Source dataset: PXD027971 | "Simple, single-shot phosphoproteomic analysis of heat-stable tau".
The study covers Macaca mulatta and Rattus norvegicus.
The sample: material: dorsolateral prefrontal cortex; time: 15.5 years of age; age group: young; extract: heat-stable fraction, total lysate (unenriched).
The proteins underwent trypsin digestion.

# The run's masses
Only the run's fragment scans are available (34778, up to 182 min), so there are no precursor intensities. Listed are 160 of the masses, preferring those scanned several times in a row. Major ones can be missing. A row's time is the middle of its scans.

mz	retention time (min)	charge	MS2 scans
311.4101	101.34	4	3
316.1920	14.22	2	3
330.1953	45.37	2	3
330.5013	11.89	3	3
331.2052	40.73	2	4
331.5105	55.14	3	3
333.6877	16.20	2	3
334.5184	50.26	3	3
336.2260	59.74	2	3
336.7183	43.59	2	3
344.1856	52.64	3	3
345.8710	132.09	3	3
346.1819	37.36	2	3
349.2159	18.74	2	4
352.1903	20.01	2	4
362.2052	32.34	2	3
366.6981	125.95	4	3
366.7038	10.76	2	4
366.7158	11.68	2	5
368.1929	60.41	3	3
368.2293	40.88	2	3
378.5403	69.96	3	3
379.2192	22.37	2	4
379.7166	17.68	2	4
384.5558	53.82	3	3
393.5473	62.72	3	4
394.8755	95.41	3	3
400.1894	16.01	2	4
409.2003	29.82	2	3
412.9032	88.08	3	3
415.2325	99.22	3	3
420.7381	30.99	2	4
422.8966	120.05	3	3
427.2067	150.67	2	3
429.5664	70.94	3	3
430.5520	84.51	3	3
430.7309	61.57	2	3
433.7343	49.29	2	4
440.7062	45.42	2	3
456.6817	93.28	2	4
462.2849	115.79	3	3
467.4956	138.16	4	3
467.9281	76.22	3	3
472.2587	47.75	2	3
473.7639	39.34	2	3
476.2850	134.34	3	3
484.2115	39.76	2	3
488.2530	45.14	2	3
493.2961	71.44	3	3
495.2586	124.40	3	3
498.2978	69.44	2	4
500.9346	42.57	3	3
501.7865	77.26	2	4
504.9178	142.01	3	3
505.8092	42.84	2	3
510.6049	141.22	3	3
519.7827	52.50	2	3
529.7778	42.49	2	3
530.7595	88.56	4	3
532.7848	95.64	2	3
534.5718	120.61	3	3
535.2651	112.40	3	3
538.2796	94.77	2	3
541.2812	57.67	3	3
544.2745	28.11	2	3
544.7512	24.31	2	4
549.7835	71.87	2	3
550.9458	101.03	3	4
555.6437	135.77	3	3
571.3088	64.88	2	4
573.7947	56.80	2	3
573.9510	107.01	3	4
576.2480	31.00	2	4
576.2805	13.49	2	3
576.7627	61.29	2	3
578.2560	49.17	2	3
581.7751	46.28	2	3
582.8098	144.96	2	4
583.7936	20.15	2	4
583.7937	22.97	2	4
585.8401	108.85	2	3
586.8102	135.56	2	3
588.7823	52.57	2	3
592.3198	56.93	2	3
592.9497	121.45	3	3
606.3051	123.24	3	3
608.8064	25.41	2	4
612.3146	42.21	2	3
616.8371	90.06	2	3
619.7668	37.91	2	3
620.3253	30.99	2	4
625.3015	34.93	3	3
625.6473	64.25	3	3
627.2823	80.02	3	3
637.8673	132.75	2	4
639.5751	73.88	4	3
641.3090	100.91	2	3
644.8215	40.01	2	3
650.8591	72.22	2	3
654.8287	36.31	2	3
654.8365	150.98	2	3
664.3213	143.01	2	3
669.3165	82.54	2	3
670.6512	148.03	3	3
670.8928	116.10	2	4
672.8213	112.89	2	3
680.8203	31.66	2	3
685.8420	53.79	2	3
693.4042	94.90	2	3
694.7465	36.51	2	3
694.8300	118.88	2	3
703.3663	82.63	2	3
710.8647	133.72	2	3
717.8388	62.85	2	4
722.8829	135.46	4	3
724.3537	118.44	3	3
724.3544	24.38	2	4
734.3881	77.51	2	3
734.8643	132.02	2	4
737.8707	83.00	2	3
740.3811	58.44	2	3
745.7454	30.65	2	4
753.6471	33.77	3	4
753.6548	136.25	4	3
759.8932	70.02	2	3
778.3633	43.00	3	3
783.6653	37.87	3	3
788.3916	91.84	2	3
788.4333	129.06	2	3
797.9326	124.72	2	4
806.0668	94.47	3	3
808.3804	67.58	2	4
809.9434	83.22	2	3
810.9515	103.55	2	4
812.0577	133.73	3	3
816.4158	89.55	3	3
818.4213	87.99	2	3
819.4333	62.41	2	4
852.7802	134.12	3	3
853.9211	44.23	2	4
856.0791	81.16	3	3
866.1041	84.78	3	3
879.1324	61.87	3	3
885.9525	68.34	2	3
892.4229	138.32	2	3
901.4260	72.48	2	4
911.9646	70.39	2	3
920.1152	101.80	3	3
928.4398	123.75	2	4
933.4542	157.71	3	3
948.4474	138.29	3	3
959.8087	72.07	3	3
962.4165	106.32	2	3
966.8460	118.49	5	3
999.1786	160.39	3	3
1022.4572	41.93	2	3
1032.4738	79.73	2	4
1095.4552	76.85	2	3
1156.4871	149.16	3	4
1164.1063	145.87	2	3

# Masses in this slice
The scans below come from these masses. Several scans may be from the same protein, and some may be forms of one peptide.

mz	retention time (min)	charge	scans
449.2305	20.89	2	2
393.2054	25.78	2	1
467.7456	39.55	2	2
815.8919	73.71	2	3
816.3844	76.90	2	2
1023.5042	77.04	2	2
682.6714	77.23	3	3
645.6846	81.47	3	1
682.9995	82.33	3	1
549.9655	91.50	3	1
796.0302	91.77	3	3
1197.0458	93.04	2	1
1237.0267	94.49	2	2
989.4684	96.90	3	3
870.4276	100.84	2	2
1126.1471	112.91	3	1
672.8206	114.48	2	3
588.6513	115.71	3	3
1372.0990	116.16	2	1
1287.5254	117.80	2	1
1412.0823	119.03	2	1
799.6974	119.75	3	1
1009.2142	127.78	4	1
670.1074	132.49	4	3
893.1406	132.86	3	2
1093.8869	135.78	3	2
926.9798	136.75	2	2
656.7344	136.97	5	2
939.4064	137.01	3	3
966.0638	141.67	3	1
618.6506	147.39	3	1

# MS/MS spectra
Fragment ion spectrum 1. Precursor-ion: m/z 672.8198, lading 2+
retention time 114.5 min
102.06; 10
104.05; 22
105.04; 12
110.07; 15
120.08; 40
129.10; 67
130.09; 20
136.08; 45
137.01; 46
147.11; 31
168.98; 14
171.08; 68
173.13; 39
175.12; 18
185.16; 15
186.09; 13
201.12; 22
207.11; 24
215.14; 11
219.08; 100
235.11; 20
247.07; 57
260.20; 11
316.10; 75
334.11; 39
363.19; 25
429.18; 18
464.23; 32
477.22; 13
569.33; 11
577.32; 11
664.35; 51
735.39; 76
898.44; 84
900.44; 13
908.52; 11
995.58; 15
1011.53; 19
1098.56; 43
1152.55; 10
Best hit: DMSLYASLTSEK (99%)
Source protein: Microtubule-associated protein 1B (EGK_16567, G7MU92)
Fragment matches:
- Imm-E, 102.06
- Imm-M, 104.05
- y1-H2O, 129.10
- y1-NH3, 130.09
- Imm-Y, 136.08
- y1, 147.11
- int(SL-CO), 173.13
- int(SL), 201.12
- int(YA-CO), 207.11
- int(LT), 215.14
- a2, 219.08
- int(YA), 235.11
- b2, 247.07
- b3-H2O, 316.10
- b3, 334.11
- y3, 363.19
- b4-H2O, 429.18
- y4, 464.23
- y5, 577.32
- y6, 664.35
- y7, 735.39
- y8, 898.44
- y9, 1011.53
- y10, 1098.56

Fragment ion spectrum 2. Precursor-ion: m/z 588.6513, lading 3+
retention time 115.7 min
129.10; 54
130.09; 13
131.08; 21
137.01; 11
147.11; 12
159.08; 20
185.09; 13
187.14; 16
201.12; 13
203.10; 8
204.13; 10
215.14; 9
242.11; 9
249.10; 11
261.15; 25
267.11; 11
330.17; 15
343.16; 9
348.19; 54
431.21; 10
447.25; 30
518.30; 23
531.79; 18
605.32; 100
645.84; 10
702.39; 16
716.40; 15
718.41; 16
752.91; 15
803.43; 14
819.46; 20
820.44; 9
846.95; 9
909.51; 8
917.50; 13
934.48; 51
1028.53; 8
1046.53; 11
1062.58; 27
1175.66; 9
Best hit: ASTTLDIKDTISAVSGGK (99%)
Source protein: Microtubule-associated protein 1B (EGK_16567, G7MU92)
Fragment matches:
- y1-H2O, 129.10
- y1-NH3, 130.09
- y3^2+, 131.08
- y1, 147.11
- b2, 159.08
- int(TT-H2O), 185.09
- int(TL-CO), 187.14
- int(IS), 201.12
- int(TT), 203.10
- y2, 204.13
- int(TL), 215.14
- b3-H2O, 242.11
- y3, 261.15
- int(TLD), 330.17
- b4-H2O, 343.16
- y4, 348.19
- int(TTLD), 431.21
- y5, 447.25
- y6, 518.30
- y11^2+, 531.79
- y7, 605.32
- y13^2+, 645.84
- y14^2+, 702.39
- y8, 718.41
- y15^2+, 752.91
- y16^2+, 803.43
- y9, 819.46
- y17^2+, 846.95
- y10, 934.48
- b10-H2O, 1028.53
- b10, 1046.53
- y11, 1062.58
- y12, 1175.66

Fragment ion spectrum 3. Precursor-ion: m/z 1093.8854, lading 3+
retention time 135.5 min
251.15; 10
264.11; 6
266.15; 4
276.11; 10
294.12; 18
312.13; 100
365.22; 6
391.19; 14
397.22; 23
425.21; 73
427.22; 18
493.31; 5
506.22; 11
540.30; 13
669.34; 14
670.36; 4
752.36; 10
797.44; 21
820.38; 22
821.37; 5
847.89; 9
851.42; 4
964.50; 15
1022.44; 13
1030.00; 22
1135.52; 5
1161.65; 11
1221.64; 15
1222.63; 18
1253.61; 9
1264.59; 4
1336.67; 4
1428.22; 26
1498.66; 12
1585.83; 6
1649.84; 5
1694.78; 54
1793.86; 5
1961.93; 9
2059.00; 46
Best hit: SSHLPTEVIEKPPAVPVSFEISDAKDDSER (99%)
Source protein: Microtubule-associated protein 1B (EGK_16567, G7MU92)
Fragment matches:
- int(HL), 251.15
- int(PPA), 266.15
- b3-H2O, 294.12
- b3, 312.13
- int(PPAV), 365.22
- y3, 391.19
- a4, 397.22
- b4, 425.21
- int(PTEV), 427.22
- y4, 506.22
- int(PTEVI), 540.30
- int(PTEVIE), 669.34
- b7, 752.36
- y7, 820.38
- y15^2+, 847.89
- b8, 851.42
- b9, 964.50
- y9, 1022.44
- y19^2+, 1030.00
- y10, 1135.52
- b11, 1221.64
- y11, 1264.59
- y26^2+, 1428.22
- y13, 1498.66
- b15, 1585.83
- y15, 1694.78
- y16, 1793.86
- y18, 1961.93
- y19, 2059.00

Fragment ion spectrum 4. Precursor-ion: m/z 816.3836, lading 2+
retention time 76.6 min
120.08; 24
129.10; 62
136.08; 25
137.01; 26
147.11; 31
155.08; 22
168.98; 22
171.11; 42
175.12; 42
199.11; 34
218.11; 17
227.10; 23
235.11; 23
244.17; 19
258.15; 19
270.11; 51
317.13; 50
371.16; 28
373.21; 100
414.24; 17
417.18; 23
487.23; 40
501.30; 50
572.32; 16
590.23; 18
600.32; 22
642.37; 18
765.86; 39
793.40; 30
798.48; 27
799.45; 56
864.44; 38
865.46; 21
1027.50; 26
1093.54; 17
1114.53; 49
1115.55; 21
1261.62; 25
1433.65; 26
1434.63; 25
Best hit: TPGDFSYAYQ(deam)KPEK (98%)
Source protein: Microtubule-associated protein 1B (EGK_16567, G7MU92)
Fragment matches:
- Imm-F, 120.08
- y1-H2O, 129.10
- Imm-Y, 136.08
- y1, 147.11
- int(PG), 155.08
- a2, 171.11
- b2, 199.11
- int(PE), 227.10
- int(FS), 235.11
- y2-H2O, 258.15
- int(PGD), 270.11
- b4, 371.16
- y3, 373.21
- int(PGDF), 417.18
- y4, 501.30
- y13^2+, 765.86
- y6, 793.40
- y7, 864.44
- y8, 1027.50
- y9, 1114.53
- y12, 1433.65

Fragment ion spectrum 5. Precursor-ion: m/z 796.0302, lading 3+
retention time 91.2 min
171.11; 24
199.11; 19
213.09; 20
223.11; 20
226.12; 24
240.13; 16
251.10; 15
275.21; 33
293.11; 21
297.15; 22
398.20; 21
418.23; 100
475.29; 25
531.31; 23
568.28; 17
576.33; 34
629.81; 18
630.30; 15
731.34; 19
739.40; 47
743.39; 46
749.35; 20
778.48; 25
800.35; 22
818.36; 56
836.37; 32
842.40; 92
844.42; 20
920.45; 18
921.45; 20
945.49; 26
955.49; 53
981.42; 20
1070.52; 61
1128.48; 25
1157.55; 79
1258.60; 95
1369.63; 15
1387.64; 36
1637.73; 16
Best hit: TPQASTYSYETSDLCYTAEKK (98%)
Source protein: Microtubule-associated protein 1B (EGK_16567, G7MU92)
Fragment matches:
- a2, 171.11
- b2, 199.11
- int(YS-CO), 223.11
- int(PQ), 226.12
- int(YS), 251.10
- y2, 275.21
- int(YE), 293.11
- int(PQA), 297.15
- b4, 398.20
- y4, 475.29
- y5, 576.33
- b7-H2O, 731.34
- y6, 739.40
- b7, 749.35
- b8-H2O, 818.36
- b8, 836.37
- y7, 842.40
- y8, 955.49
- b9-H2O, 981.42
- y9, 1070.52
- b10, 1128.48
- y10, 1157.55
- y11, 1258.60
- y12-H2O, 1369.63
- y12, 1387.64
- y14, 1637.73

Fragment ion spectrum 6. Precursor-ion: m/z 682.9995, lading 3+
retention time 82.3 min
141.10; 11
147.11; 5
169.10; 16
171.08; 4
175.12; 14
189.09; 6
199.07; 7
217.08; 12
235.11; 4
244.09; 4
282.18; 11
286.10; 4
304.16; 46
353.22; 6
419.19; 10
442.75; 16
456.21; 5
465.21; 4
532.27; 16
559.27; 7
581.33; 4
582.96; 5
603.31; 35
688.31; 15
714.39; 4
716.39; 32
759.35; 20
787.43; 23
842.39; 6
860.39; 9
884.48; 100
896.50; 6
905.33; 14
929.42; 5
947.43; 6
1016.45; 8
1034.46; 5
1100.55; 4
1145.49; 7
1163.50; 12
Best hit: KTDDVEATSSQ(deam)PALALDER (99%)
Source protein: Microtubule-associated protein 1B (EGK_16567, G7MU92)
Fragment matches:
- int(PA-CO), 141.10
- int(PA), 169.10
- int(TS-H2O), 171.08
- y1, 175.12
- int(TS), 189.09
- int(TD-H2O), 199.07
- int(TD), 217.08
- int(PAL), 282.18
- y2, 304.16
- int(PALA), 353.22
- y3, 419.19
- y8^2+, 442.75
- b9-H2O^2+, 465.21
- y4, 532.27
- b5, 559.27
- int(PALALD), 581.33
- y5, 603.31
- b6, 688.31
- y6, 716.39
- b7, 759.35
- y7, 787.43
- b8-H2O, 842.39
- b8, 860.39
- y8, 884.48
- b9-H2O, 929.42
- b9, 947.43
- b10-H2O, 1016.45
- b10, 1034.46
- y10, 1100.55
- b11-H2O, 1145.49
- b11, 1163.50

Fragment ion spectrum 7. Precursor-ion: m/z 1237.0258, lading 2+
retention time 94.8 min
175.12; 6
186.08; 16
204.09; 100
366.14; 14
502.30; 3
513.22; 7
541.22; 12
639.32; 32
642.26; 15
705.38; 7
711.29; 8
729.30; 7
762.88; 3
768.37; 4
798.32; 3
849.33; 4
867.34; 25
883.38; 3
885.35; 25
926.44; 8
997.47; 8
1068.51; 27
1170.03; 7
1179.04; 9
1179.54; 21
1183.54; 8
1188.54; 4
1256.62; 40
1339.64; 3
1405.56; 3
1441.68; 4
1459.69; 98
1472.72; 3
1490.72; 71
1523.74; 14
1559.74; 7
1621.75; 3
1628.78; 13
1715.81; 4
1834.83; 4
Best hit: TAAC(cam)HTSSS(ph)PPIDAASAEPYGFR (95%)
Source protein: Microtubule-associated protein 1B (EGK_16567, G7MU92)
Fragment matches:
- y1, 175.12
- a5, 513.22
- b5, 541.22
- y5, 639.32
- b6, 642.26
- b7-H2O, 711.29
- b7, 729.30
- y6, 768.37
- b8-H2O, 798.32
- b9-H3PO4, 885.35
- y8, 926.44
- y9, 997.47
- y10, 1068.51
- y11, 1183.54
- b13, 1405.56
- y14-H2O, 1472.72
- y14, 1490.72
- y15-H3PO4, 1559.74
- y18-H3PO4, 1834.83

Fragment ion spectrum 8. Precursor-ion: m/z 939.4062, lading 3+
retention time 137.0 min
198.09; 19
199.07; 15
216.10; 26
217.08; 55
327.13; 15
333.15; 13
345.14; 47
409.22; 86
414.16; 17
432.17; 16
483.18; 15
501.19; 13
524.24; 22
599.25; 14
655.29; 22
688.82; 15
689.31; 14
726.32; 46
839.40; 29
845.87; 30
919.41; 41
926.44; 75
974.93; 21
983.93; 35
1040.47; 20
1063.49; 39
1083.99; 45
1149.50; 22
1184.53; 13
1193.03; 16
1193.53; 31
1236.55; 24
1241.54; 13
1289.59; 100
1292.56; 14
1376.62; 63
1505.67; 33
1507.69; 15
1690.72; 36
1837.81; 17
Best hit: SEQSSMSIEFGQESPEHSLAMDFSR (99%)
Source protein: Microtubule-associated protein 1B (EGK_16567, G7MU92)
Fragment matches:
- int(QS-H2O), 198.09
- b2-H2O, 199.07
- int(QS), 216.10
- b2, 217.08
- b3-H2O, 327.13
- int(FGQ), 333.15
- b3, 345.14
- y3, 409.22
- b4-H2O, 414.16
- b4, 432.17
- b5-H2O, 501.19
- y4, 524.24
- y5, 655.29
- y12^2+, 688.82
- y6, 726.32
- y7, 839.40
- y15^2+, 845.87
- y16^2+, 919.41
- y8, 926.44
- y17-H2O^2+, 974.93
- y17^2+, 983.93
- y18^2+, 1040.47
- y9, 1063.49
- y19^2+, 1083.99
- y20^2+, 1149.50
- y21-NH3^2+, 1184.53
- y21^2+, 1193.03
- y21^2+ isotope, 1193.53
- y22^2+, 1236.55
- y11, 1289.59
- y12, 1376.62
- y13, 1505.67
- y15, 1690.72
- y16, 1837.81

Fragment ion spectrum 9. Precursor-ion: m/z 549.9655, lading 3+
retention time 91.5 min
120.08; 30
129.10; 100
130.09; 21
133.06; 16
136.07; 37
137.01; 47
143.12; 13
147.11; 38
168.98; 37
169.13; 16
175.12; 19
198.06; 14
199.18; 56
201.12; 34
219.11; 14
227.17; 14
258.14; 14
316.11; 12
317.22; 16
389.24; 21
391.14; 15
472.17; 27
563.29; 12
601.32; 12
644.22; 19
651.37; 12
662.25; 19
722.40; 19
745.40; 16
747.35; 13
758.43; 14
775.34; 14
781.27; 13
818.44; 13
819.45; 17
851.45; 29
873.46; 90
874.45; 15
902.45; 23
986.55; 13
Best hit: LKETEPVEAYVIQ(deam)K (90%)
Source protein: Microtubule-associated protein 1B (EGK_16567, G7MU92)
Fragment matches:
- y1-H2O, 129.10
- y1-NH3, 130.09
- Imm-Y, 136.07
- y1, 147.11
- y2-H2O, 258.14
- y3, 389.24
- b5, 601.32
- y5, 651.37
- y6, 722.40
- y7, 851.45

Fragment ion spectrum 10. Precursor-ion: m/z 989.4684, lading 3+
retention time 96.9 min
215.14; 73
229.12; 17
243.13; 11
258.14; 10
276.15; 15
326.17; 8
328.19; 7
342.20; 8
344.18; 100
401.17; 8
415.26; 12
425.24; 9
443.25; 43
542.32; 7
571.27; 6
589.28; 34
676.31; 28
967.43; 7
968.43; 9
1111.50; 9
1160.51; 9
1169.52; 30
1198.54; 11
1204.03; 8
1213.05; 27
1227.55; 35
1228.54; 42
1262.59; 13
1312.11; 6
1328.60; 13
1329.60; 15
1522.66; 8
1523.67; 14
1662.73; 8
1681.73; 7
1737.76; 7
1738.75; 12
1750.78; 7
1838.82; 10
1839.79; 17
Best hit: TLEVVSPSQSVTGSAGHTPYYQ(deam)SPTDEK (45%) or TLEVVSPSQ(deam)SVTGSAGHTPYYQSPTDEK (10%)
Source protein: Microtubule-associated protein 1B (EGK_16567, G7MU92), if the peptide is right
Fragment matches under the best match:
- b2, 215.14
- int(EV), 229.12
- int(LE), 243.13
- y2-H2O, 258.14
- y2, 276.15
- b3-H2O, 326.17
- int(EVV), 328.19
- int(LEV), 342.20
- b3, 344.18
- int(SPTD), 401.17
- b4-H2O, 425.24
- b4, 443.25
- b5, 542.32
- y5-H2O, 571.27
- y5, 589.28
- y6, 676.31
- y8, 968.43
- y22-H2O^2+, 1160.51
- y22^2+, 1169.52
- y23-H2O^2+, 1204.03
- y23^2+, 1213.05
- y10, 1228.54
- y24^2+, 1262.59
- y25^2+, 1312.11
- y11, 1329.60
- y13, 1523.67
- y15, 1681.73
- y16, 1738.75
- y17, 1839.79

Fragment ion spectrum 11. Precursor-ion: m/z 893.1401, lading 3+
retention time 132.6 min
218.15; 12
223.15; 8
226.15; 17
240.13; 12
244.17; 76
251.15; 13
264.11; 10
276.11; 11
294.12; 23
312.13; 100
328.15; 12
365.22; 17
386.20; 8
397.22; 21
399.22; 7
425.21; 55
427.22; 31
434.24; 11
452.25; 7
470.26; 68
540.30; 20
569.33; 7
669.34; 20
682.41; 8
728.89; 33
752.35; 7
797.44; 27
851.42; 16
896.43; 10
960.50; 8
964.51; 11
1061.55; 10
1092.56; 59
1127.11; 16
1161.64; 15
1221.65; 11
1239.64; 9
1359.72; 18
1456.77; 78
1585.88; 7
Relative to scan 3, the neutral mass is about 602.24 Da lighter. The peaks in common include that scan's b3, b4, b7, b8, b9 and b11. Moved by the same mass: that scan's y7 to 218.15 (y2 here), y13 to 896.43 (y8 here), y15 to 1092.56 (y10 here), y18 to 1359.72 (y13 here), y19 to 1456.77 (y14 here).
Best hit: SSHLPTEVIEKPPAVPVSFEISDAK (90%)
Source protein: Microtubule-associated protein 1B (EGK_16567, G7MU92)
Fragment matches:
- y2, 218.15
- int(HL-CO), 223.15
- int(KP), 226.15
- int(HL), 251.15
- b3-H2O, 294.12
- b3, 312.13
- int(PTE), 328.15
- int(PPAV), 365.22
- a4, 397.22
- b4, 425.21
- int(PTEV), 427.22
- int(EKPP), 452.25
- int(PTEVI), 540.30
- int(PTEVIE), 669.34
- y14^2+, 728.89
- b7, 752.35
- b8, 851.42
- y8, 896.43
- b9, 964.51
- y10, 1092.56
- y21^2+, 1127.11
- b11, 1221.65
- y13, 1359.72
- y14, 1456.77

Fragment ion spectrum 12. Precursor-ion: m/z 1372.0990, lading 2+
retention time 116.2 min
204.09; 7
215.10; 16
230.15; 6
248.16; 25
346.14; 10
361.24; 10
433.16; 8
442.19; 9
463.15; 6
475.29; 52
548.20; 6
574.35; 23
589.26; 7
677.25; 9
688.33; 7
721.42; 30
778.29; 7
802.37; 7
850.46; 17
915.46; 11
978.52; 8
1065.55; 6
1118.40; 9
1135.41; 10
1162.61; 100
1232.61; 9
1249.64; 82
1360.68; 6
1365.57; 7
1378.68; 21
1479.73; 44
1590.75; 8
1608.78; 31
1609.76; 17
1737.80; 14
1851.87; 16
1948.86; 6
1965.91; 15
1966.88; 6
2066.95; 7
Best hit: DVMSDETNNEETESPSQEFVNITK (99%)
Source protein: Microtubule-associated protein 1B (EGK_16567, G7MU92)
Fragment matches:
- b2, 215.10
- y2-H2O, 230.15
- y2, 248.16
- b3, 346.14
- y3, 361.24
- int(PSQE), 442.19
- int(MSDE), 463.15
- y4, 475.29
- b5, 548.20
- y5, 574.35
- int(PSQEF), 589.26
- b6, 677.25
- int(PSQEFV), 688.33
- y6, 721.42
- b7, 778.29
- y7, 850.46
- y8, 978.52
- y9, 1065.55
- b10-NH3, 1118.40
- b10, 1135.41
- y10, 1162.61
- y11-NH3, 1232.61
- y11, 1249.64
- y12-H2O, 1360.68
- y12, 1378.68
- y13, 1479.73
- y14-H2O, 1590.75
- y14, 1608.78
- y15, 1737.80
- y16, 1851.87
- y17-NH3, 1948.86
- y17, 1965.91
- y18, 2066.95

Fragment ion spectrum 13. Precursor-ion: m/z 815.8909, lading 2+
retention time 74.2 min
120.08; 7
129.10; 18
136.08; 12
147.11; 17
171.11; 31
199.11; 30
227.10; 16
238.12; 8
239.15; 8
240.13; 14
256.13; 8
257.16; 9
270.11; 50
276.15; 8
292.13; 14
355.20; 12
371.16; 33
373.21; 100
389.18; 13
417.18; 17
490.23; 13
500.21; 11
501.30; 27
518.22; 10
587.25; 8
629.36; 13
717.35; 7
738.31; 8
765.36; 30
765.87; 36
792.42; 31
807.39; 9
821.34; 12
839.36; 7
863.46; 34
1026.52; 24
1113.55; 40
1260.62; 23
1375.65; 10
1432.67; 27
Relative to scan 4, the neutral mass is about 0.99 Da lighter. The peaks in common include that scan's b2, b4, y1, y3 and y4. Shifted by that mass: scan 4's y6 to 792.42, y7 to 863.46, y8 to 1026.52, y9 to 1113.55, y12 to 1432.67.
Best hit: TPGDFSYAYQKPEK (99%)
Source protein: Microtubule-associated protein 1B (EGK_16567, G7MU92)
Fragment matches:
- Imm-F, 120.08
- y1-H2O, 129.10
- Imm-Y, 136.08
- y1, 147.11
- a2, 171.11
- b2, 199.11
- int(PE), 227.10
- b3-H2O, 238.12
- b3, 256.13
- int(QK), 257.16
- int(PGD), 270.11
- y2, 276.15
- int(YQ), 292.13
- y3-H2O, 355.20
- b4, 371.16
- y3, 373.21
- int(PGDF), 417.18
- a5, 490.23
- b5-H2O, 500.21
- y4, 501.30
- b5, 518.22
- b6-H2O, 587.25
- y5, 629.36
- y13^2+, 765.36
- y13^2+ isotope, 765.87
- y6, 792.42
- b8-H2O, 821.34
- b8, 839.36
- y7, 863.46
- y8, 1026.52
- y9, 1113.55
- y10, 1260.62
- y11, 1375.65
- y12, 1432.67

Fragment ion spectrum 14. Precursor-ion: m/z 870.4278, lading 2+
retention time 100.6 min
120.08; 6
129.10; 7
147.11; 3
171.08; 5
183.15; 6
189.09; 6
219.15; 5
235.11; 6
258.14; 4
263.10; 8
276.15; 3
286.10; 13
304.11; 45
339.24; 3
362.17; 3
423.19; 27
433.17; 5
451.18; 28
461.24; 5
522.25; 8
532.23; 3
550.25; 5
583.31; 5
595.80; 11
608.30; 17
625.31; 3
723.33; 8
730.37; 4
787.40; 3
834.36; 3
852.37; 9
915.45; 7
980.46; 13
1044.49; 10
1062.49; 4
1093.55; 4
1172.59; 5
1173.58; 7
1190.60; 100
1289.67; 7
Best hit: STDFVPIKEDFGQEK (99%)
Source protein: Microtubule-associated protein 1B (EGK_16567, G7MU92)
Fragment matches:
- Imm-F, 120.08
- y1-H2O, 129.10
- y1, 147.11
- b2-H2O, 171.08
- b2, 189.09
- int(DF-CO), 235.11
- y2-H2O, 258.14
- int(DF), 263.10
- y2, 276.15
- b3-H2O, 286.10
- b3, 304.11
- int(PIK), 339.24
- int(DFV), 362.17
- a4, 423.19
- b4-H2O, 433.17
- b4, 451.18
- y4, 461.24
- a5, 522.25
- b5-H2O, 532.23
- b5, 550.25
- int(PIKED), 583.31
- y10^2+, 595.80
- y5, 608.30
- y6, 723.33
- int(PIKEDF), 730.37
- y7-H2O, 834.36
- y7, 852.37
- y8, 980.46
- y9, 1093.55
- y10-H2O, 1172.59
- y10-H2O isotope, 1173.58
- y10, 1190.60
- y11, 1289.67

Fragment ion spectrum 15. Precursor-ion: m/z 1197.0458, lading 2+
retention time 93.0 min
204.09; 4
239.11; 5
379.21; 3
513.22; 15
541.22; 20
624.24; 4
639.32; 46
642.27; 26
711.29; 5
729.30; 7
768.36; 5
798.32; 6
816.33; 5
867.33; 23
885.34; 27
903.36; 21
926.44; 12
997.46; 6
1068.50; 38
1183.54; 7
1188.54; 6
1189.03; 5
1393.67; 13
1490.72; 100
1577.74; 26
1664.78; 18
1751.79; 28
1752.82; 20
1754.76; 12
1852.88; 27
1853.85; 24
Against scan 7, this peptide measures about 79.96 Da lighter. Recurring here: scan 7's b7, y5, y6, y8, y9, y10, y11 and y14.
Best hit: TAAC(cam)HTSSSPPIDAASAEPYGFR (99%)
Source protein: Microtubule-associated protein 1B (EGK_16567, G7MU92)
Fragment matches:
- int(HT), 239.11
- y3, 379.21
- a5, 513.22
- b5, 541.22
- b6-H2O, 624.24
- y5, 639.32
- b6, 642.27
- b7-H2O, 711.29
- b7, 729.30
- y6, 768.36
- b8-H2O, 798.32
- b8, 816.33
- b9-H2O, 885.34
- b9, 903.36
- y8, 926.44
- y9, 997.46
- y10, 1068.50
- y11, 1183.54
- precursor-NH3^2+, 1188.54
- y13, 1393.67
- y14, 1490.72
- y15, 1577.74
- y16, 1664.78
- y17, 1751.79
- b18, 1754.76
- y18, 1852.88

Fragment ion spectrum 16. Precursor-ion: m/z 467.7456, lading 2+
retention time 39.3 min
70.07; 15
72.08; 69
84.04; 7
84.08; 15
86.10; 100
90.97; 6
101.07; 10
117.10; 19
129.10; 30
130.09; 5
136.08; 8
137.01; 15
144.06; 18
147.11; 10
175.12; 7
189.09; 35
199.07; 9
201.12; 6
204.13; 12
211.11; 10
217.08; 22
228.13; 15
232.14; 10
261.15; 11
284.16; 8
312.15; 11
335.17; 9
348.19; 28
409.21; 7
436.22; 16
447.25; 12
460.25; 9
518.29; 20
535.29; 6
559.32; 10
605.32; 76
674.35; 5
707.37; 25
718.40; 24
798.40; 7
Compared with scan 2, the neutral mass is about 829.46 Da lighter. Shared peaks include scan 2's y1, y2, y3, y4, y5, y6, y7 and y8. Moved by the same mass: scan 2's b10 to 217.08 (b2 here).
Best hit: DTISAVSGGK (99%)
Source protein: Microtubule-associated protein 1B (EGK_16567, G7MU92)
Fragment matches:
- Imm-V, 72.08
- Imm-K-NH3, 84.08
- Imm-L/I, 86.10
- y1-H2O, 129.10
- y1-NH3, 130.09
- y1, 147.11
- a2, 189.09
- b2-H2O, 199.07
- int(IS), 201.12
- y2, 204.13
- b2, 217.08
- y3, 261.15
- b3-H2O, 312.15
- y4, 348.19
- y5, 447.25
- y6, 518.29
- y7, 605.32
- y8, 718.40

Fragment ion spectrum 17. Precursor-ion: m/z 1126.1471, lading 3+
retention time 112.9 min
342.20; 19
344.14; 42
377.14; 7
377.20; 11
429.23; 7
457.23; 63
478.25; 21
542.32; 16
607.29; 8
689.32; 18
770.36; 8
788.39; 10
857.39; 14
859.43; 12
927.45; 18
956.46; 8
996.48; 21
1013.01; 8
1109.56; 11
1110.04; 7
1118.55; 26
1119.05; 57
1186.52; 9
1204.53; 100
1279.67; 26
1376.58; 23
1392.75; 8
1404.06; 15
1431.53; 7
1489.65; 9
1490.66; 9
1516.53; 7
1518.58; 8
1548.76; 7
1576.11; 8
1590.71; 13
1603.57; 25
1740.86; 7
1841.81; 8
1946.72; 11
Best hit: LLDDISN(-nh3)GYDDSEDGGHTLGDPSYSYETTEK (35%)
Source protein: Microtubule-associated protein 1B (EGK_16567, G7MU92), if the peptide is right
Fragment matches:
- b3, 342.20
- int(LDD), 344.14
- y3, 377.20
- a4, 429.23
- b4, 457.23
- y4, 478.25
- y5, 607.29
- y6, 770.36
- y7, 857.39
- y10-H2O, 1186.52
- y10, 1204.53
- y12, 1376.58
- y26^2+, 1404.06
- b14-NH3, 1518.58
- y14, 1590.71
- y17, 1841.81

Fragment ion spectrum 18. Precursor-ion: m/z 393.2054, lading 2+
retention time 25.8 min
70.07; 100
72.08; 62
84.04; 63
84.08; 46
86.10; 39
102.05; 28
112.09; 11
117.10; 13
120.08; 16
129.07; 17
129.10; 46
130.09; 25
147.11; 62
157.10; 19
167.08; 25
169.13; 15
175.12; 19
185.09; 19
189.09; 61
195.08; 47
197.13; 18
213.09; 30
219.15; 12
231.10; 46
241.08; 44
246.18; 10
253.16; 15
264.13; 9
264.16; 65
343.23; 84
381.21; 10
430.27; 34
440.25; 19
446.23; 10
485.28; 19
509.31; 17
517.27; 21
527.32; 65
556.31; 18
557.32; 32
Best hit: EEPSPVK (99%)
Source protein: Microtubule-associated protein 1B (EGK_16567, G7MU92)
Fragment matches:
- Imm-P, 70.07
- Imm-V, 72.08
- Imm-E-H2O, 84.04
- Imm-K-NH3, 84.08
- a1, 102.05
- y1-H2O, 129.10
- y1-NH3, 130.09
- y1, 147.11
- int(PS-CO), 157.10
- int(PS-H2O), 167.08
- int(PV-CO), 169.13
- int(PS), 185.09
- int(PV), 197.13
- a2, 231.10
- b2-H2O, 241.08
- y2, 246.18
- y5^2+, 264.16
- y3, 343.23
- int(PSPV), 381.21
- y4, 430.27
- y5-H2O, 509.31
- y5, 527.32

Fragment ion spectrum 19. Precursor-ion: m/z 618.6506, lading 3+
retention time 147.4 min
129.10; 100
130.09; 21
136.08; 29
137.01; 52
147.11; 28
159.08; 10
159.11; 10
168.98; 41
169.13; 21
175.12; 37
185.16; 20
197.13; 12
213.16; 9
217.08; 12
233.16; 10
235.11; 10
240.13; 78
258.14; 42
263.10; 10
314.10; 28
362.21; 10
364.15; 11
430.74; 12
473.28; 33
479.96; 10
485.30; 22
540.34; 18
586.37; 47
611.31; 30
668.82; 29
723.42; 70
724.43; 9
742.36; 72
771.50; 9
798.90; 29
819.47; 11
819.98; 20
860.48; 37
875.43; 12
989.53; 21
Best hit: ASVLFDTMQ(deam)HHLALNR (99%)
Source protein: Microtubule-associated protein 1B (EGK_16567, G7MU92)
Fragment matches:
- b2, 159.08
- y1, 175.12
- int(VL-CO), 185.16
- int(VL), 213.16
- int(DT), 217.08
- int(FD-CO), 235.11
- b3-H2O, 240.13
- b3, 258.14
- int(FD), 263.10
- y6^2+, 362.21
- int(FDT), 364.15
- y7^2+, 430.74
- y4, 473.28
- y5, 586.37
- y10^2+, 611.31
- y11^2+, 668.82
- y6, 723.42
- y12^2+, 742.36
- y13^2+, 798.90
- y7, 860.48
- y8, 989.53

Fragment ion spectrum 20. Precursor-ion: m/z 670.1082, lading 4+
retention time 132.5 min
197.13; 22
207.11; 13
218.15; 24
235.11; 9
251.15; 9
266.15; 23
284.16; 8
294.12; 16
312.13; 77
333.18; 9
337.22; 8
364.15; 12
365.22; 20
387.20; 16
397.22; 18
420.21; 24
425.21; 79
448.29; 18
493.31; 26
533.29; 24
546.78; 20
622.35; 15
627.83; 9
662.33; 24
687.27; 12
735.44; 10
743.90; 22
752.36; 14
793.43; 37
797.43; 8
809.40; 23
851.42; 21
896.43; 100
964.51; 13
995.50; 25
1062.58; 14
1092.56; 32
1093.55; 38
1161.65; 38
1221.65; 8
The same neutral mass as scan 11, at another charge and at about the same time. Shared peaks include scan 11's b4, b7, b8, b9, b11, y2, y8 and y10.
Best hit: SSHLPTEVIEKPPAVPVSFEISDAK (99%)
Source protein: Microtubule-associated protein 1B (EGK_16567, G7MU92)
Fragment matches:
- int(VP), 197.13
- int(SF-CO), 207.11
- y2, 218.15
- int(SF), 235.11
- int(HL), 251.15
- int(PPA), 266.15
- b3-H2O, 294.12
- b3, 312.13
- y3, 333.18
- int(SFE), 364.15
- int(PPAV), 365.22
- a4, 397.22
- y4, 420.21
- b4, 425.21
- y5, 533.29
- y10^2+, 546.78
- y6, 662.33
- b14^2+, 743.90
- b7, 752.36
- b15^2+, 793.43
- y7, 809.40
- b8, 851.42
- y8, 896.43
- b9, 964.51
- y9, 995.50
- y10, 1092.56
- b10, 1093.55
- b11, 1221.65

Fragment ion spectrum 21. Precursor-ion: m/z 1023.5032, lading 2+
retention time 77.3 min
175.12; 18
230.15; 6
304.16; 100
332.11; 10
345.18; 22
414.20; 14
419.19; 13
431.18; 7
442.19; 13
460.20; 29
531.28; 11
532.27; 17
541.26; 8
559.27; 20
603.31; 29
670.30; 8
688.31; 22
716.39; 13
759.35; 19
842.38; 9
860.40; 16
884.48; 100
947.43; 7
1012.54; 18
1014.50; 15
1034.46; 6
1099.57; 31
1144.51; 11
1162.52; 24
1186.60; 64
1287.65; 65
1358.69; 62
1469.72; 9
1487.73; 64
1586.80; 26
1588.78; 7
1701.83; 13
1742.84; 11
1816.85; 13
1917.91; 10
Relative to scan 6, this peptide measures about 0.98 Da lighter. Shared peaks include that scan's b10, y1, y2, y3, y4, y5, y6 and y8. Shifted by that mass: scan 6's b11 to 1162.52, y10 to 1099.57.
Best hit: KTDDVEATSSQPALALDER (99%)
Source protein: Microtubule-associated protein 1B (EGK_16567, G7MU92)
Fragment matches:
- y1, 175.12
- b2, 230.15
- y2, 304.16
- int(TDD), 332.11
- b3, 345.18
- y3, 419.19
- int(TDDV), 431.18
- b4-H2O, 442.19
- b4, 460.20
- a5, 531.28
- y4, 532.27
- b5-H2O, 541.26
- b5, 559.27
- y5, 603.31
- b6-H2O, 670.30
- b6, 688.31
- y6, 716.39
- b7, 759.35
- b8-H2O, 842.38
- b8, 860.40
- y8, 884.48
- b9, 947.43
- y9, 1012.54
- precursor-H2O^2+, 1014.50
- b10, 1034.46
- y10, 1099.57
- b11-H2O, 1144.51
- b11, 1162.52
- y11, 1186.60
- y12, 1287.65
- y13, 1358.69
- y14-H2O, 1469.72
- y14, 1487.73
- y15, 1586.80
- y16, 1701.83
- b17, 1742.84
- y17, 1816.85
- y18, 1917.91

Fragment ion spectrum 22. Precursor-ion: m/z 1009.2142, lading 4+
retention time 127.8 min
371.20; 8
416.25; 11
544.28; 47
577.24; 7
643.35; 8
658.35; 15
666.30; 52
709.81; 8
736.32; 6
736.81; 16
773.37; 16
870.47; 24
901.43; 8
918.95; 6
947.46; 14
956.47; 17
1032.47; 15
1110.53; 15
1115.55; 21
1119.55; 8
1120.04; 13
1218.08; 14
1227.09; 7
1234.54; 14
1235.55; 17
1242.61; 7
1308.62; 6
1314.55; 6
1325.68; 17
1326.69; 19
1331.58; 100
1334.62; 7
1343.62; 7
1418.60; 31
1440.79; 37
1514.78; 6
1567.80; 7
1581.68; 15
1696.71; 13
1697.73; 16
Best hit: QSPDHPTVGAGVLHITEN(deam)GPTEVDYSPSDMQDSSLSHK (40%) or Q(deam)SPDHPTVGAGVLHITENGPTEVDYSPSDMQDSSLSHK (25%)
Source protein: Microtubule-associated protein 1B (EGK_16567, G7MU92), if the peptide is right
Fragment matches under the best match:
- y3, 371.20
- y6, 658.35
- y12^2+, 666.30
- y13^2+, 709.81
- y7, 773.37
- y8, 901.43
- b18-H2O^2+, 918.95
- b19-H2O^2+, 947.46
- b19^2+, 956.47
- y9, 1032.47
- b22^2+, 1120.04
- b24-H2O^2+, 1218.08
- b24^2+, 1227.09
- y11, 1234.54
- y11 isotope, 1235.55
- b13-NH3, 1242.61
- b25^2+, 1308.62
- y12-NH3, 1314.55
- y12, 1331.58
- b26-NH3^2+, 1343.62
- y13, 1418.60
- y14, 1581.68
- y15, 1696.71

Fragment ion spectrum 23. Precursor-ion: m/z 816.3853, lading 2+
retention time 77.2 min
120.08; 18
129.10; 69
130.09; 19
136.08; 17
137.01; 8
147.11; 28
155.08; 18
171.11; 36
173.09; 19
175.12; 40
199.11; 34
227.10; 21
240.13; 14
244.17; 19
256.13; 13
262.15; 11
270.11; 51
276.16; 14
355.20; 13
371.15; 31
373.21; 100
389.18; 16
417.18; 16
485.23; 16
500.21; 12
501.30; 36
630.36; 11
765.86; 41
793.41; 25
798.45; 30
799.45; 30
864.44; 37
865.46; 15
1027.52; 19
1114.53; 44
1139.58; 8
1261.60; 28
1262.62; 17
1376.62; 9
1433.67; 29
Same precursor as scan 4. Shared peaks include scan 4's y3, y4, y6, y7, y8, y9, y12 and y13^2+.
Best hit: TPGDFSYAYQ(deam)KPEK (98%)
Source protein: Microtubule-associated protein 1B (EGK_16567, G7MU92)
Fragment matches:
- Imm-F, 120.08
- y1-H2O, 129.10
- y1-NH3, 130.09
- Imm-Y, 136.08
- y1, 147.11
- int(PG), 155.08
- a2, 171.11
- b2, 199.11
- int(PE), 227.10
- b3, 256.13
- int(PGD), 270.11
- y2, 276.16
- y3-H2O, 355.20
- b4, 371.15
- y3, 373.21
- int(PGDF), 417.18
- b5-H2O, 500.21
- y4, 501.30
- y13^2+, 765.86
- y6, 793.41
- y7, 864.44
- y8, 1027.52
- y9, 1114.53
- y10, 1261.60
- y11, 1376.62
- y12, 1433.67

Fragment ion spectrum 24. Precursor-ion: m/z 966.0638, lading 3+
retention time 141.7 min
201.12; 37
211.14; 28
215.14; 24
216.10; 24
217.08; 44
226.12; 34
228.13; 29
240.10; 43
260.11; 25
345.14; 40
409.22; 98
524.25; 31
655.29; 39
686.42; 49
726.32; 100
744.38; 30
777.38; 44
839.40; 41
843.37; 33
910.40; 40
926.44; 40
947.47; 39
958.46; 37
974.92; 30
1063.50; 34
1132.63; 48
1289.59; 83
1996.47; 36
Against scan 8, this peptide measures about 79.97 Da heavier. Shared peaks include that scan's b3, y3, y4, y5, y6, y8, y9 and y11.
Best hit: SEQSSMSIEFGQES(ph)PEHSLAMDFSR (99%)
Source protein: Microtubule-associated protein 1B (EGK_16567, G7MU92)
Fragment matches:
- int(SI), 201.12
- int(QS), 216.10
- b2, 217.08
- b3, 345.14
- y3, 409.22
- y4, 524.25
- y5, 655.29
- y6, 726.32
- y16-H3PO4^2+, 910.40
- y8, 926.44
- y17-H3PO4^2+, 974.92
- y9, 1063.50
- y11, 1289.59

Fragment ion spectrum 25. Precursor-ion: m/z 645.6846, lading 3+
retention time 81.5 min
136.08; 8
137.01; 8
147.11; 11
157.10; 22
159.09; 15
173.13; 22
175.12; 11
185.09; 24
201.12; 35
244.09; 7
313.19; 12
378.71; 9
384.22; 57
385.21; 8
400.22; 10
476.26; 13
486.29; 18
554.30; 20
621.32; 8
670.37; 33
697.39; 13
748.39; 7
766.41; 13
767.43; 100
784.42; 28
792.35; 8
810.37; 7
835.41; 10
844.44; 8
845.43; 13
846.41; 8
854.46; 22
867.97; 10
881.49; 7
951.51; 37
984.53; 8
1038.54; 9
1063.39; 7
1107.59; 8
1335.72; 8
Best hit: LSPSKSPSLSPSPPSPLEK (99%)
Source protein: Microtubule-associated protein 1B (EGK_16567, G7MU92)
Fragment matches:
- y1, 147.11
- int(SP-CO), 157.10
- a2, 173.13
- int(SP), 185.09
- b2, 201.12
- int(PSK), 313.19
- y7^2+, 384.22
- int(SPSK), 400.22
- y9^2+, 476.26
- y4, 486.29
- int(PPSPLE), 621.32
- y6, 670.37
- b7, 697.39
- b8-H2O, 766.41
- y7, 767.43
- b8, 784.42
- y8, 854.46
- y17^2+, 867.97
- y9, 951.51
- b10, 984.53
- y10, 1038.54
- y13, 1335.72

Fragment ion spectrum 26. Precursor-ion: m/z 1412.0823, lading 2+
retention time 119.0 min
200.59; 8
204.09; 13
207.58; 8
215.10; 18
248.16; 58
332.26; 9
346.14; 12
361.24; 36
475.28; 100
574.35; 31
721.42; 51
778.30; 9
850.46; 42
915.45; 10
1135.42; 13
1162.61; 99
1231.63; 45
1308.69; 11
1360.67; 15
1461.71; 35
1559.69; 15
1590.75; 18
Against scan 12, this peptide measures about 79.97 Da heavier. Shared peaks include scan 12's b10, y2, y3, y4, y5, y6, y7 and y10. Moved by the same mass: that scan's y13 to 1559.69.
Best hit: DVMSDETNNEETES(ph)PSQEFVNITK (98%)
Source protein: Microtubule-associated protein 1B (EGK_16567, G7MU92)
Fragment matches:
- b2, 215.10
- y2, 248.16
- b3, 346.14
- y3, 361.24
- y4, 475.28
- y5, 574.35
- y6, 721.42
- y7, 850.46
- b10, 1135.42
- y10, 1162.61
- y11-H3PO4, 1231.63
- y12-H3PO4, 1360.67
- y13-H3PO4, 1461.71
- y13, 1559.69
- y14-H3PO4, 1590.75

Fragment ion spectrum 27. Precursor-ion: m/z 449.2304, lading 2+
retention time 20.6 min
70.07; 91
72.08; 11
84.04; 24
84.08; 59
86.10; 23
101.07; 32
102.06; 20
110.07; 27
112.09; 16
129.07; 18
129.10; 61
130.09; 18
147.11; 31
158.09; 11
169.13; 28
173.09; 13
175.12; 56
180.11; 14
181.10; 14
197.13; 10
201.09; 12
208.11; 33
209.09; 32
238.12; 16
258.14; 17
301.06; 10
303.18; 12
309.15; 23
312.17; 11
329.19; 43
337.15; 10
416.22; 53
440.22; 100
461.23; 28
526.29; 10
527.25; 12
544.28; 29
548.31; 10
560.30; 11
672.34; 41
Best hit: QPGAQSPGR (99%)
Source protein: Microtubule-associated protein 1B (EGK_16567, G7MU92)
Fragment matches:
- Imm-P, 70.07
- Imm-Q-NH3, 84.04
- a1, 101.07
- Imm-R-NH3, 112.09
- int(GA), 129.07
- y1-NH3, 158.09
- y1, 175.12
- b2-H2O, 208.11
- b2-NH3, 209.09
- y3-NH3, 312.17
- y3, 329.19
- b4-NH3, 337.15
- y4, 416.22
- precursor-H2O^2+, 440.22
- y5-NH3, 527.25
- y5, 544.28
- y7, 672.34

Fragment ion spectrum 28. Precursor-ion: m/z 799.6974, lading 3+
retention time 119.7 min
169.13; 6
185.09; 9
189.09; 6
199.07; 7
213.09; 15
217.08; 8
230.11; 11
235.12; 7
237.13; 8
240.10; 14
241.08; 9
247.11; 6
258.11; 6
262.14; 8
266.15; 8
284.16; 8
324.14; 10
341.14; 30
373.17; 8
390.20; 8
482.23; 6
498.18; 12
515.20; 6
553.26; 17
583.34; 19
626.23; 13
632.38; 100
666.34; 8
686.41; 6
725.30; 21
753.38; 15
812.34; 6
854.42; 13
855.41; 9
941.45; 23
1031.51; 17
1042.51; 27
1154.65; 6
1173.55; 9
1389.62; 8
Best hit: (pyro)-QSSPDQVSPVSEMTSTSLYQDK (99%)
Source protein: Microtubule-associated protein 1B (EGK_16567, G7MU92)
Fragment matches:
- b2, 199.07
- a3, 258.11
- y2, 262.14
- int(VSP-H2O), 266.15
- int(VSP), 284.16
- int(PDQ), 341.14
- y3-NH3, 373.17
- y3, 390.20
- b5, 498.18
- y4, 553.26
- b6, 626.23
- y5, 666.34
- b7, 725.30
- y6, 753.38
- b8, 812.34
- y7, 854.42
- y8, 941.45
- y9, 1042.51
- y10, 1173.55
- y12, 1389.62

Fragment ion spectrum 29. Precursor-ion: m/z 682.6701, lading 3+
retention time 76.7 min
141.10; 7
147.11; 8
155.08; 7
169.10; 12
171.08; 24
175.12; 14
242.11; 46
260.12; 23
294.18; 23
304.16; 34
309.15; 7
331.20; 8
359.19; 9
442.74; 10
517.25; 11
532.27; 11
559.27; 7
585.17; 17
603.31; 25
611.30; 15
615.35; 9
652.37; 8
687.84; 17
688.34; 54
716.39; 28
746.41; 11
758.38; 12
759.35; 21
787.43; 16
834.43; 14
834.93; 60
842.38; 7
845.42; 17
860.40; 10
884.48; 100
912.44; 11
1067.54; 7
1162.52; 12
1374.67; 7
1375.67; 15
The same neutral mass as scan 21, in a different charge state. Shared peaks include scan 21's b8, b11, y1, y2, y4, y5, y6 and y8.
Best hit: KTDDVEATSSQPALALDER (99%)
Source protein: Microtubule-associated protein 1B (EGK_16567, G7MU92)
Fragment matches:
- y1, 175.12
- int(ATS-H2O), 242.11
- int(ATS), 260.12
- y2, 304.16
- y8^2+, 442.74
- y4, 532.27
- b5, 559.27
- y5, 603.31
- y6, 716.39
- b7, 759.35
- y7, 787.43
- b8-H2O, 842.38
- b8, 860.40
- y8, 884.48
- b11, 1162.52

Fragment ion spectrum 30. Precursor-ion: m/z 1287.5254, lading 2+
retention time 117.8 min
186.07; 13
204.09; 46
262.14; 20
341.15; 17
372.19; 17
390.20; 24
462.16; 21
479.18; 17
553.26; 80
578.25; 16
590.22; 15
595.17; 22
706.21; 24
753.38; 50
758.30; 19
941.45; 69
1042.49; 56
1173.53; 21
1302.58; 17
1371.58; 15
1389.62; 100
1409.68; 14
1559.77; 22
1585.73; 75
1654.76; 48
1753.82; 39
Compared with scan 28, this peptide measures about 176.97 Da heavier. Shared peaks include scan 28's y2, y3, y4, y6, y8, y9, y10 and y12.
Best hit: QSS(ph)PDQVS(ph)PVSEMTSTSLYQDK (80%) or QS(ph)SPDQVS(ph)PVSEMTSTSLYQDK (20%)
Source protein: Microtubule-associated protein 1B (EGK_16567, G7MU92)
Fragment matches under the best match:
- y2, 262.14
- int(PDQ), 341.15
- y3-H2O, 372.19
- y3, 390.20
- y4, 553.26
- b5, 595.17
- b6-NH3, 706.21
- y6, 753.38
- y8, 941.45
- y9, 1042.49
- y10, 1173.53
- y11, 1302.58
- y12, 1389.62
- y14, 1585.73
- y15-H3PO4, 1654.76
- y16-H3PO4, 1753.82

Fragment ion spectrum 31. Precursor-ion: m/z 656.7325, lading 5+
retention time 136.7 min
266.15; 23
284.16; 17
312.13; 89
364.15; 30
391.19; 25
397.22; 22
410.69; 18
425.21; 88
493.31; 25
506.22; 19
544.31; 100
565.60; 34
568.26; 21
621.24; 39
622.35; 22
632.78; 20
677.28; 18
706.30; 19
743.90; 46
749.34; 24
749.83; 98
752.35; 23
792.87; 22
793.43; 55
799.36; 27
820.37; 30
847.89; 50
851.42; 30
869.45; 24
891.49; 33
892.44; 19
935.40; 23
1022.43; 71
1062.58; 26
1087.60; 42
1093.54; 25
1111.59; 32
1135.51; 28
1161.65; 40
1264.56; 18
The same neutral mass as scan 3, in a different charge state. Shared peaks include scan 3's b8, y3, y4, y7, y9, y10, y11 and y15^2+.
Best hit: SSHLPTEVIEKPPAVPVSFEISDAKDDSER (99%)
Source protein: Microtubule-associated protein 1B (EGK_16567, G7MU92)
Fragment matches:
- int(PPA), 266.15
- int(PVS), 284.16
- b3, 312.13
- int(SFE), 364.15
- y3, 391.19
- a4, 397.22
- y7^2+, 410.69
- b4, 425.21
- y4, 506.22
- y15^3+, 565.60
- y10^2+, 568.26
- y5, 621.24
- y11^2+, 632.78
- b14^2+, 743.90
- y6, 749.34
- y13^2+, 749.83
- b7, 752.35
- b15^2+, 793.43
- y14^2+, 799.36
- y7, 820.37
- y15^2+, 847.89
- b8, 851.42
- b17^2+, 891.49
- y8, 935.40
- y9, 1022.43
- b10, 1093.54
- y10, 1135.51
- y11, 1264.56

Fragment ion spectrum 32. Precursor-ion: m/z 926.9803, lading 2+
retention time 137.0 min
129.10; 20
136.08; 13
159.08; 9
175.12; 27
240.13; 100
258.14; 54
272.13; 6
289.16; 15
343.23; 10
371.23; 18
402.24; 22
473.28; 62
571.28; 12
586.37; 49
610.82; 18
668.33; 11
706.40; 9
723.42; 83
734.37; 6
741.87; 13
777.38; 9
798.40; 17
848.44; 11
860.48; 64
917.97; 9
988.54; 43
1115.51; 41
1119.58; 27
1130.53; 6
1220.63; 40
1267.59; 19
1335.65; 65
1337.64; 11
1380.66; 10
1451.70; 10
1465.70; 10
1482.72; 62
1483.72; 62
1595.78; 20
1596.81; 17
Relative to scan 19, the neutral mass is about 0.98 Da lighter. The peaks in common include that scan's b2, b3, y1, y4, y5, y6 and y7. Shifted by that mass, divided by the ion's charge: scan 19's y8 to 988.54, y10^2+ to 610.82, y11^2+ to 668.33, y12^2+ to 741.87, y13^2+ to 798.40.
Best hit: ASVLFDTMQHHLALNR (99%)
Source protein: Microtubule-associated protein 1B (EGK_16567, G7MU92)
Fragment matches:
- b2, 159.08
- y1, 175.12
- b3-H2O, 240.13
- b3, 258.14
- y2-NH3, 272.13
- y2, 289.16
- a4, 343.23
- b4, 371.23
- y3, 402.24
- y4, 473.28
- y5, 586.37
- y10^2+, 610.82
- y11^2+, 668.33
- y6-NH3, 706.40
- y6, 723.42
- b7, 734.37
- y12^2+, 741.87
- y13^2+, 798.40
- y7, 860.48
- precursor-H2O^2+, 917.97
- y8, 988.54
- y9, 1119.58
- b10, 1130.53
- y10, 1220.63
- b11, 1267.59
- y11, 1335.65
- b12, 1380.66
- b13, 1451.70
- y12-NH3, 1465.70
- y12, 1482.72
- y12 isotope, 1483.72

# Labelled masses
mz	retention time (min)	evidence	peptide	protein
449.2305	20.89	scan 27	QPGAQSPGR	Microtubule-associated protein 1B (G7MU92)
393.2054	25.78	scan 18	EEPSPVK	Microtubule-associated protein 1B (G7MU92)
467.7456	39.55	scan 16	DTISAVSGGK	Microtubule-associated protein 1B (G7MU92)
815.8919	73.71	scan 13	TPGDFSYAYQKPEK	Microtubule-associated protein 1B (G7MU92)
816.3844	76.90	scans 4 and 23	TPGDFSYAYQ(deam)KPEK	Microtubule-associated protein 1B (G7MU92)
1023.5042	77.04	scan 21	KTDDVEATSSQPALALDER	Microtubule-associated protein 1B (G7MU92)
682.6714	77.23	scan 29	KTDDVEATSSQPALALDER	Microtubule-associated protein 1B (G7MU92)
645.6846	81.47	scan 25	LSPSKSPSLSPSPPSPLEK	Microtubule-associated protein 1B (G7MU92)
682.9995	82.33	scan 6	KTDDVEATSSQ(deam)PALALDER	Microtubule-associated protein 1B (G7MU92)
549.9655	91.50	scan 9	LKETEPVEAYVIQ(deam)K	Microtubule-associated protein 1B (G7MU92)
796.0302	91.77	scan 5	TPQASTYSYETSDLCYTAEKK	Microtubule-associated protein 1B (G7MU92)
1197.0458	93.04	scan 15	TAAC(cam)HTSSSPPIDAASAEPYGFR	Microtubule-associated protein 1B (G7MU92)
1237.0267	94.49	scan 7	TAAC(cam)HTSSS(ph)PPIDAASAEPYGFR	Microtubule-associated protein 1B (G7MU92)
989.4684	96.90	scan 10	TLEVVSPSQSVTGSAGHTPYYQ(deam)SPTDEK (only a guess)	Microtubule-associated protein 1B (G7MU92), if the peptide is right
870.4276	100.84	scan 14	STDFVPIKEDFGQEK	Microtubule-associated protein 1B (G7MU92)
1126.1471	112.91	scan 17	LLDDISN(-nh3)GYDDSEDGGHTLGDPSYSYETTEK (only a guess)	Microtubule-associated protein 1B (G7MU92), if the peptide is right
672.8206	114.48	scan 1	DMSLYASLTSEK	Microtubule-associated protein 1B (G7MU92)
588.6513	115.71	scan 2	ASTTLDIKDTISAVSGGK	Microtubule-associated protein 1B (G7MU92)
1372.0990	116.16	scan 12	DVMSDETNNEETESPSQEFVNITK	Microtubule-associated protein 1B (G7MU92)
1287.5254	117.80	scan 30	QSS(ph)PDQVS(ph)PVSEMTSTSLYQDK (site uncertain)	Microtubule-associated protein 1B (G7MU92)
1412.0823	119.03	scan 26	DVMSDETNNEETES(ph)PSQEFVNITK	Microtubule-associated protein 1B (G7MU92)
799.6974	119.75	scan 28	(pyro)-QSSPDQVSPVSEMTSTSLYQDK	Microtubule-associated protein 1B (G7MU92)
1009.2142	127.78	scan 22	QSPDHPTVGAGVLHITEN(deam)GPTEVDYSPSDMQDSSLSHK (only a guess)	Microtubule-associated protein 1B (G7MU92), if the peptide is right
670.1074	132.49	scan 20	SSHLPTEVIEKPPAVPVSFEISDAK	Microtubule-associated protein 1B (G7MU92)
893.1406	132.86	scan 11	SSHLPTEVIEKPPAVPVSFEISDAK	Microtubule-associated protein 1B (G7MU92)
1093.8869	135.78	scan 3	SSHLPTEVIEKPPAVPVSFEISDAKDDSER	Microtubule-associated protein 1B (G7MU92)
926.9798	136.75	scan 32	ASVLFDTMQHHLALNR	Microtubule-associated protein 1B (G7MU92)
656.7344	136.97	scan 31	SSHLPTEVIEKPPAVPVSFEISDAKDDSER	Microtubule-associated protein 1B (G7MU92)
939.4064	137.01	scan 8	SEQSSMSIEFGQESPEHSLAMDFSR	Microtubule-associated protein 1B (G7MU92)
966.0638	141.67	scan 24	SEQSSMSIEFGQES(ph)PEHSLAMDFSR	Microtubule-associated protein 1B (G7MU92)
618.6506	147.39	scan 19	ASVLFDTMQ(deam)HHLALNR	Microtubule-associated protein 1B (G7MU92)

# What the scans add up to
- Scans 1, 2, 3, 4, 5, 6, 7, 8, 9, 11, 12, 13, 14, 15, 16, 18, 19, 20, 21, 23, 24, 25, 26, 27, 28, 29, 30, 31 and 32: 18 peptides of Microtubule-associated protein 1B (EGK_16567, G7MU92). These scans cover residues 611-617, 867-880, 1071-1079, 1141-1164, 1233-1269, 1345-1374, 1436-1457, 1462-1495, 1640-1664, 1758-1769, 1811-1849, 1864-1877 and 2051-2071 of its 2468 residues. Scans 10, 17 and 22 may belong here too.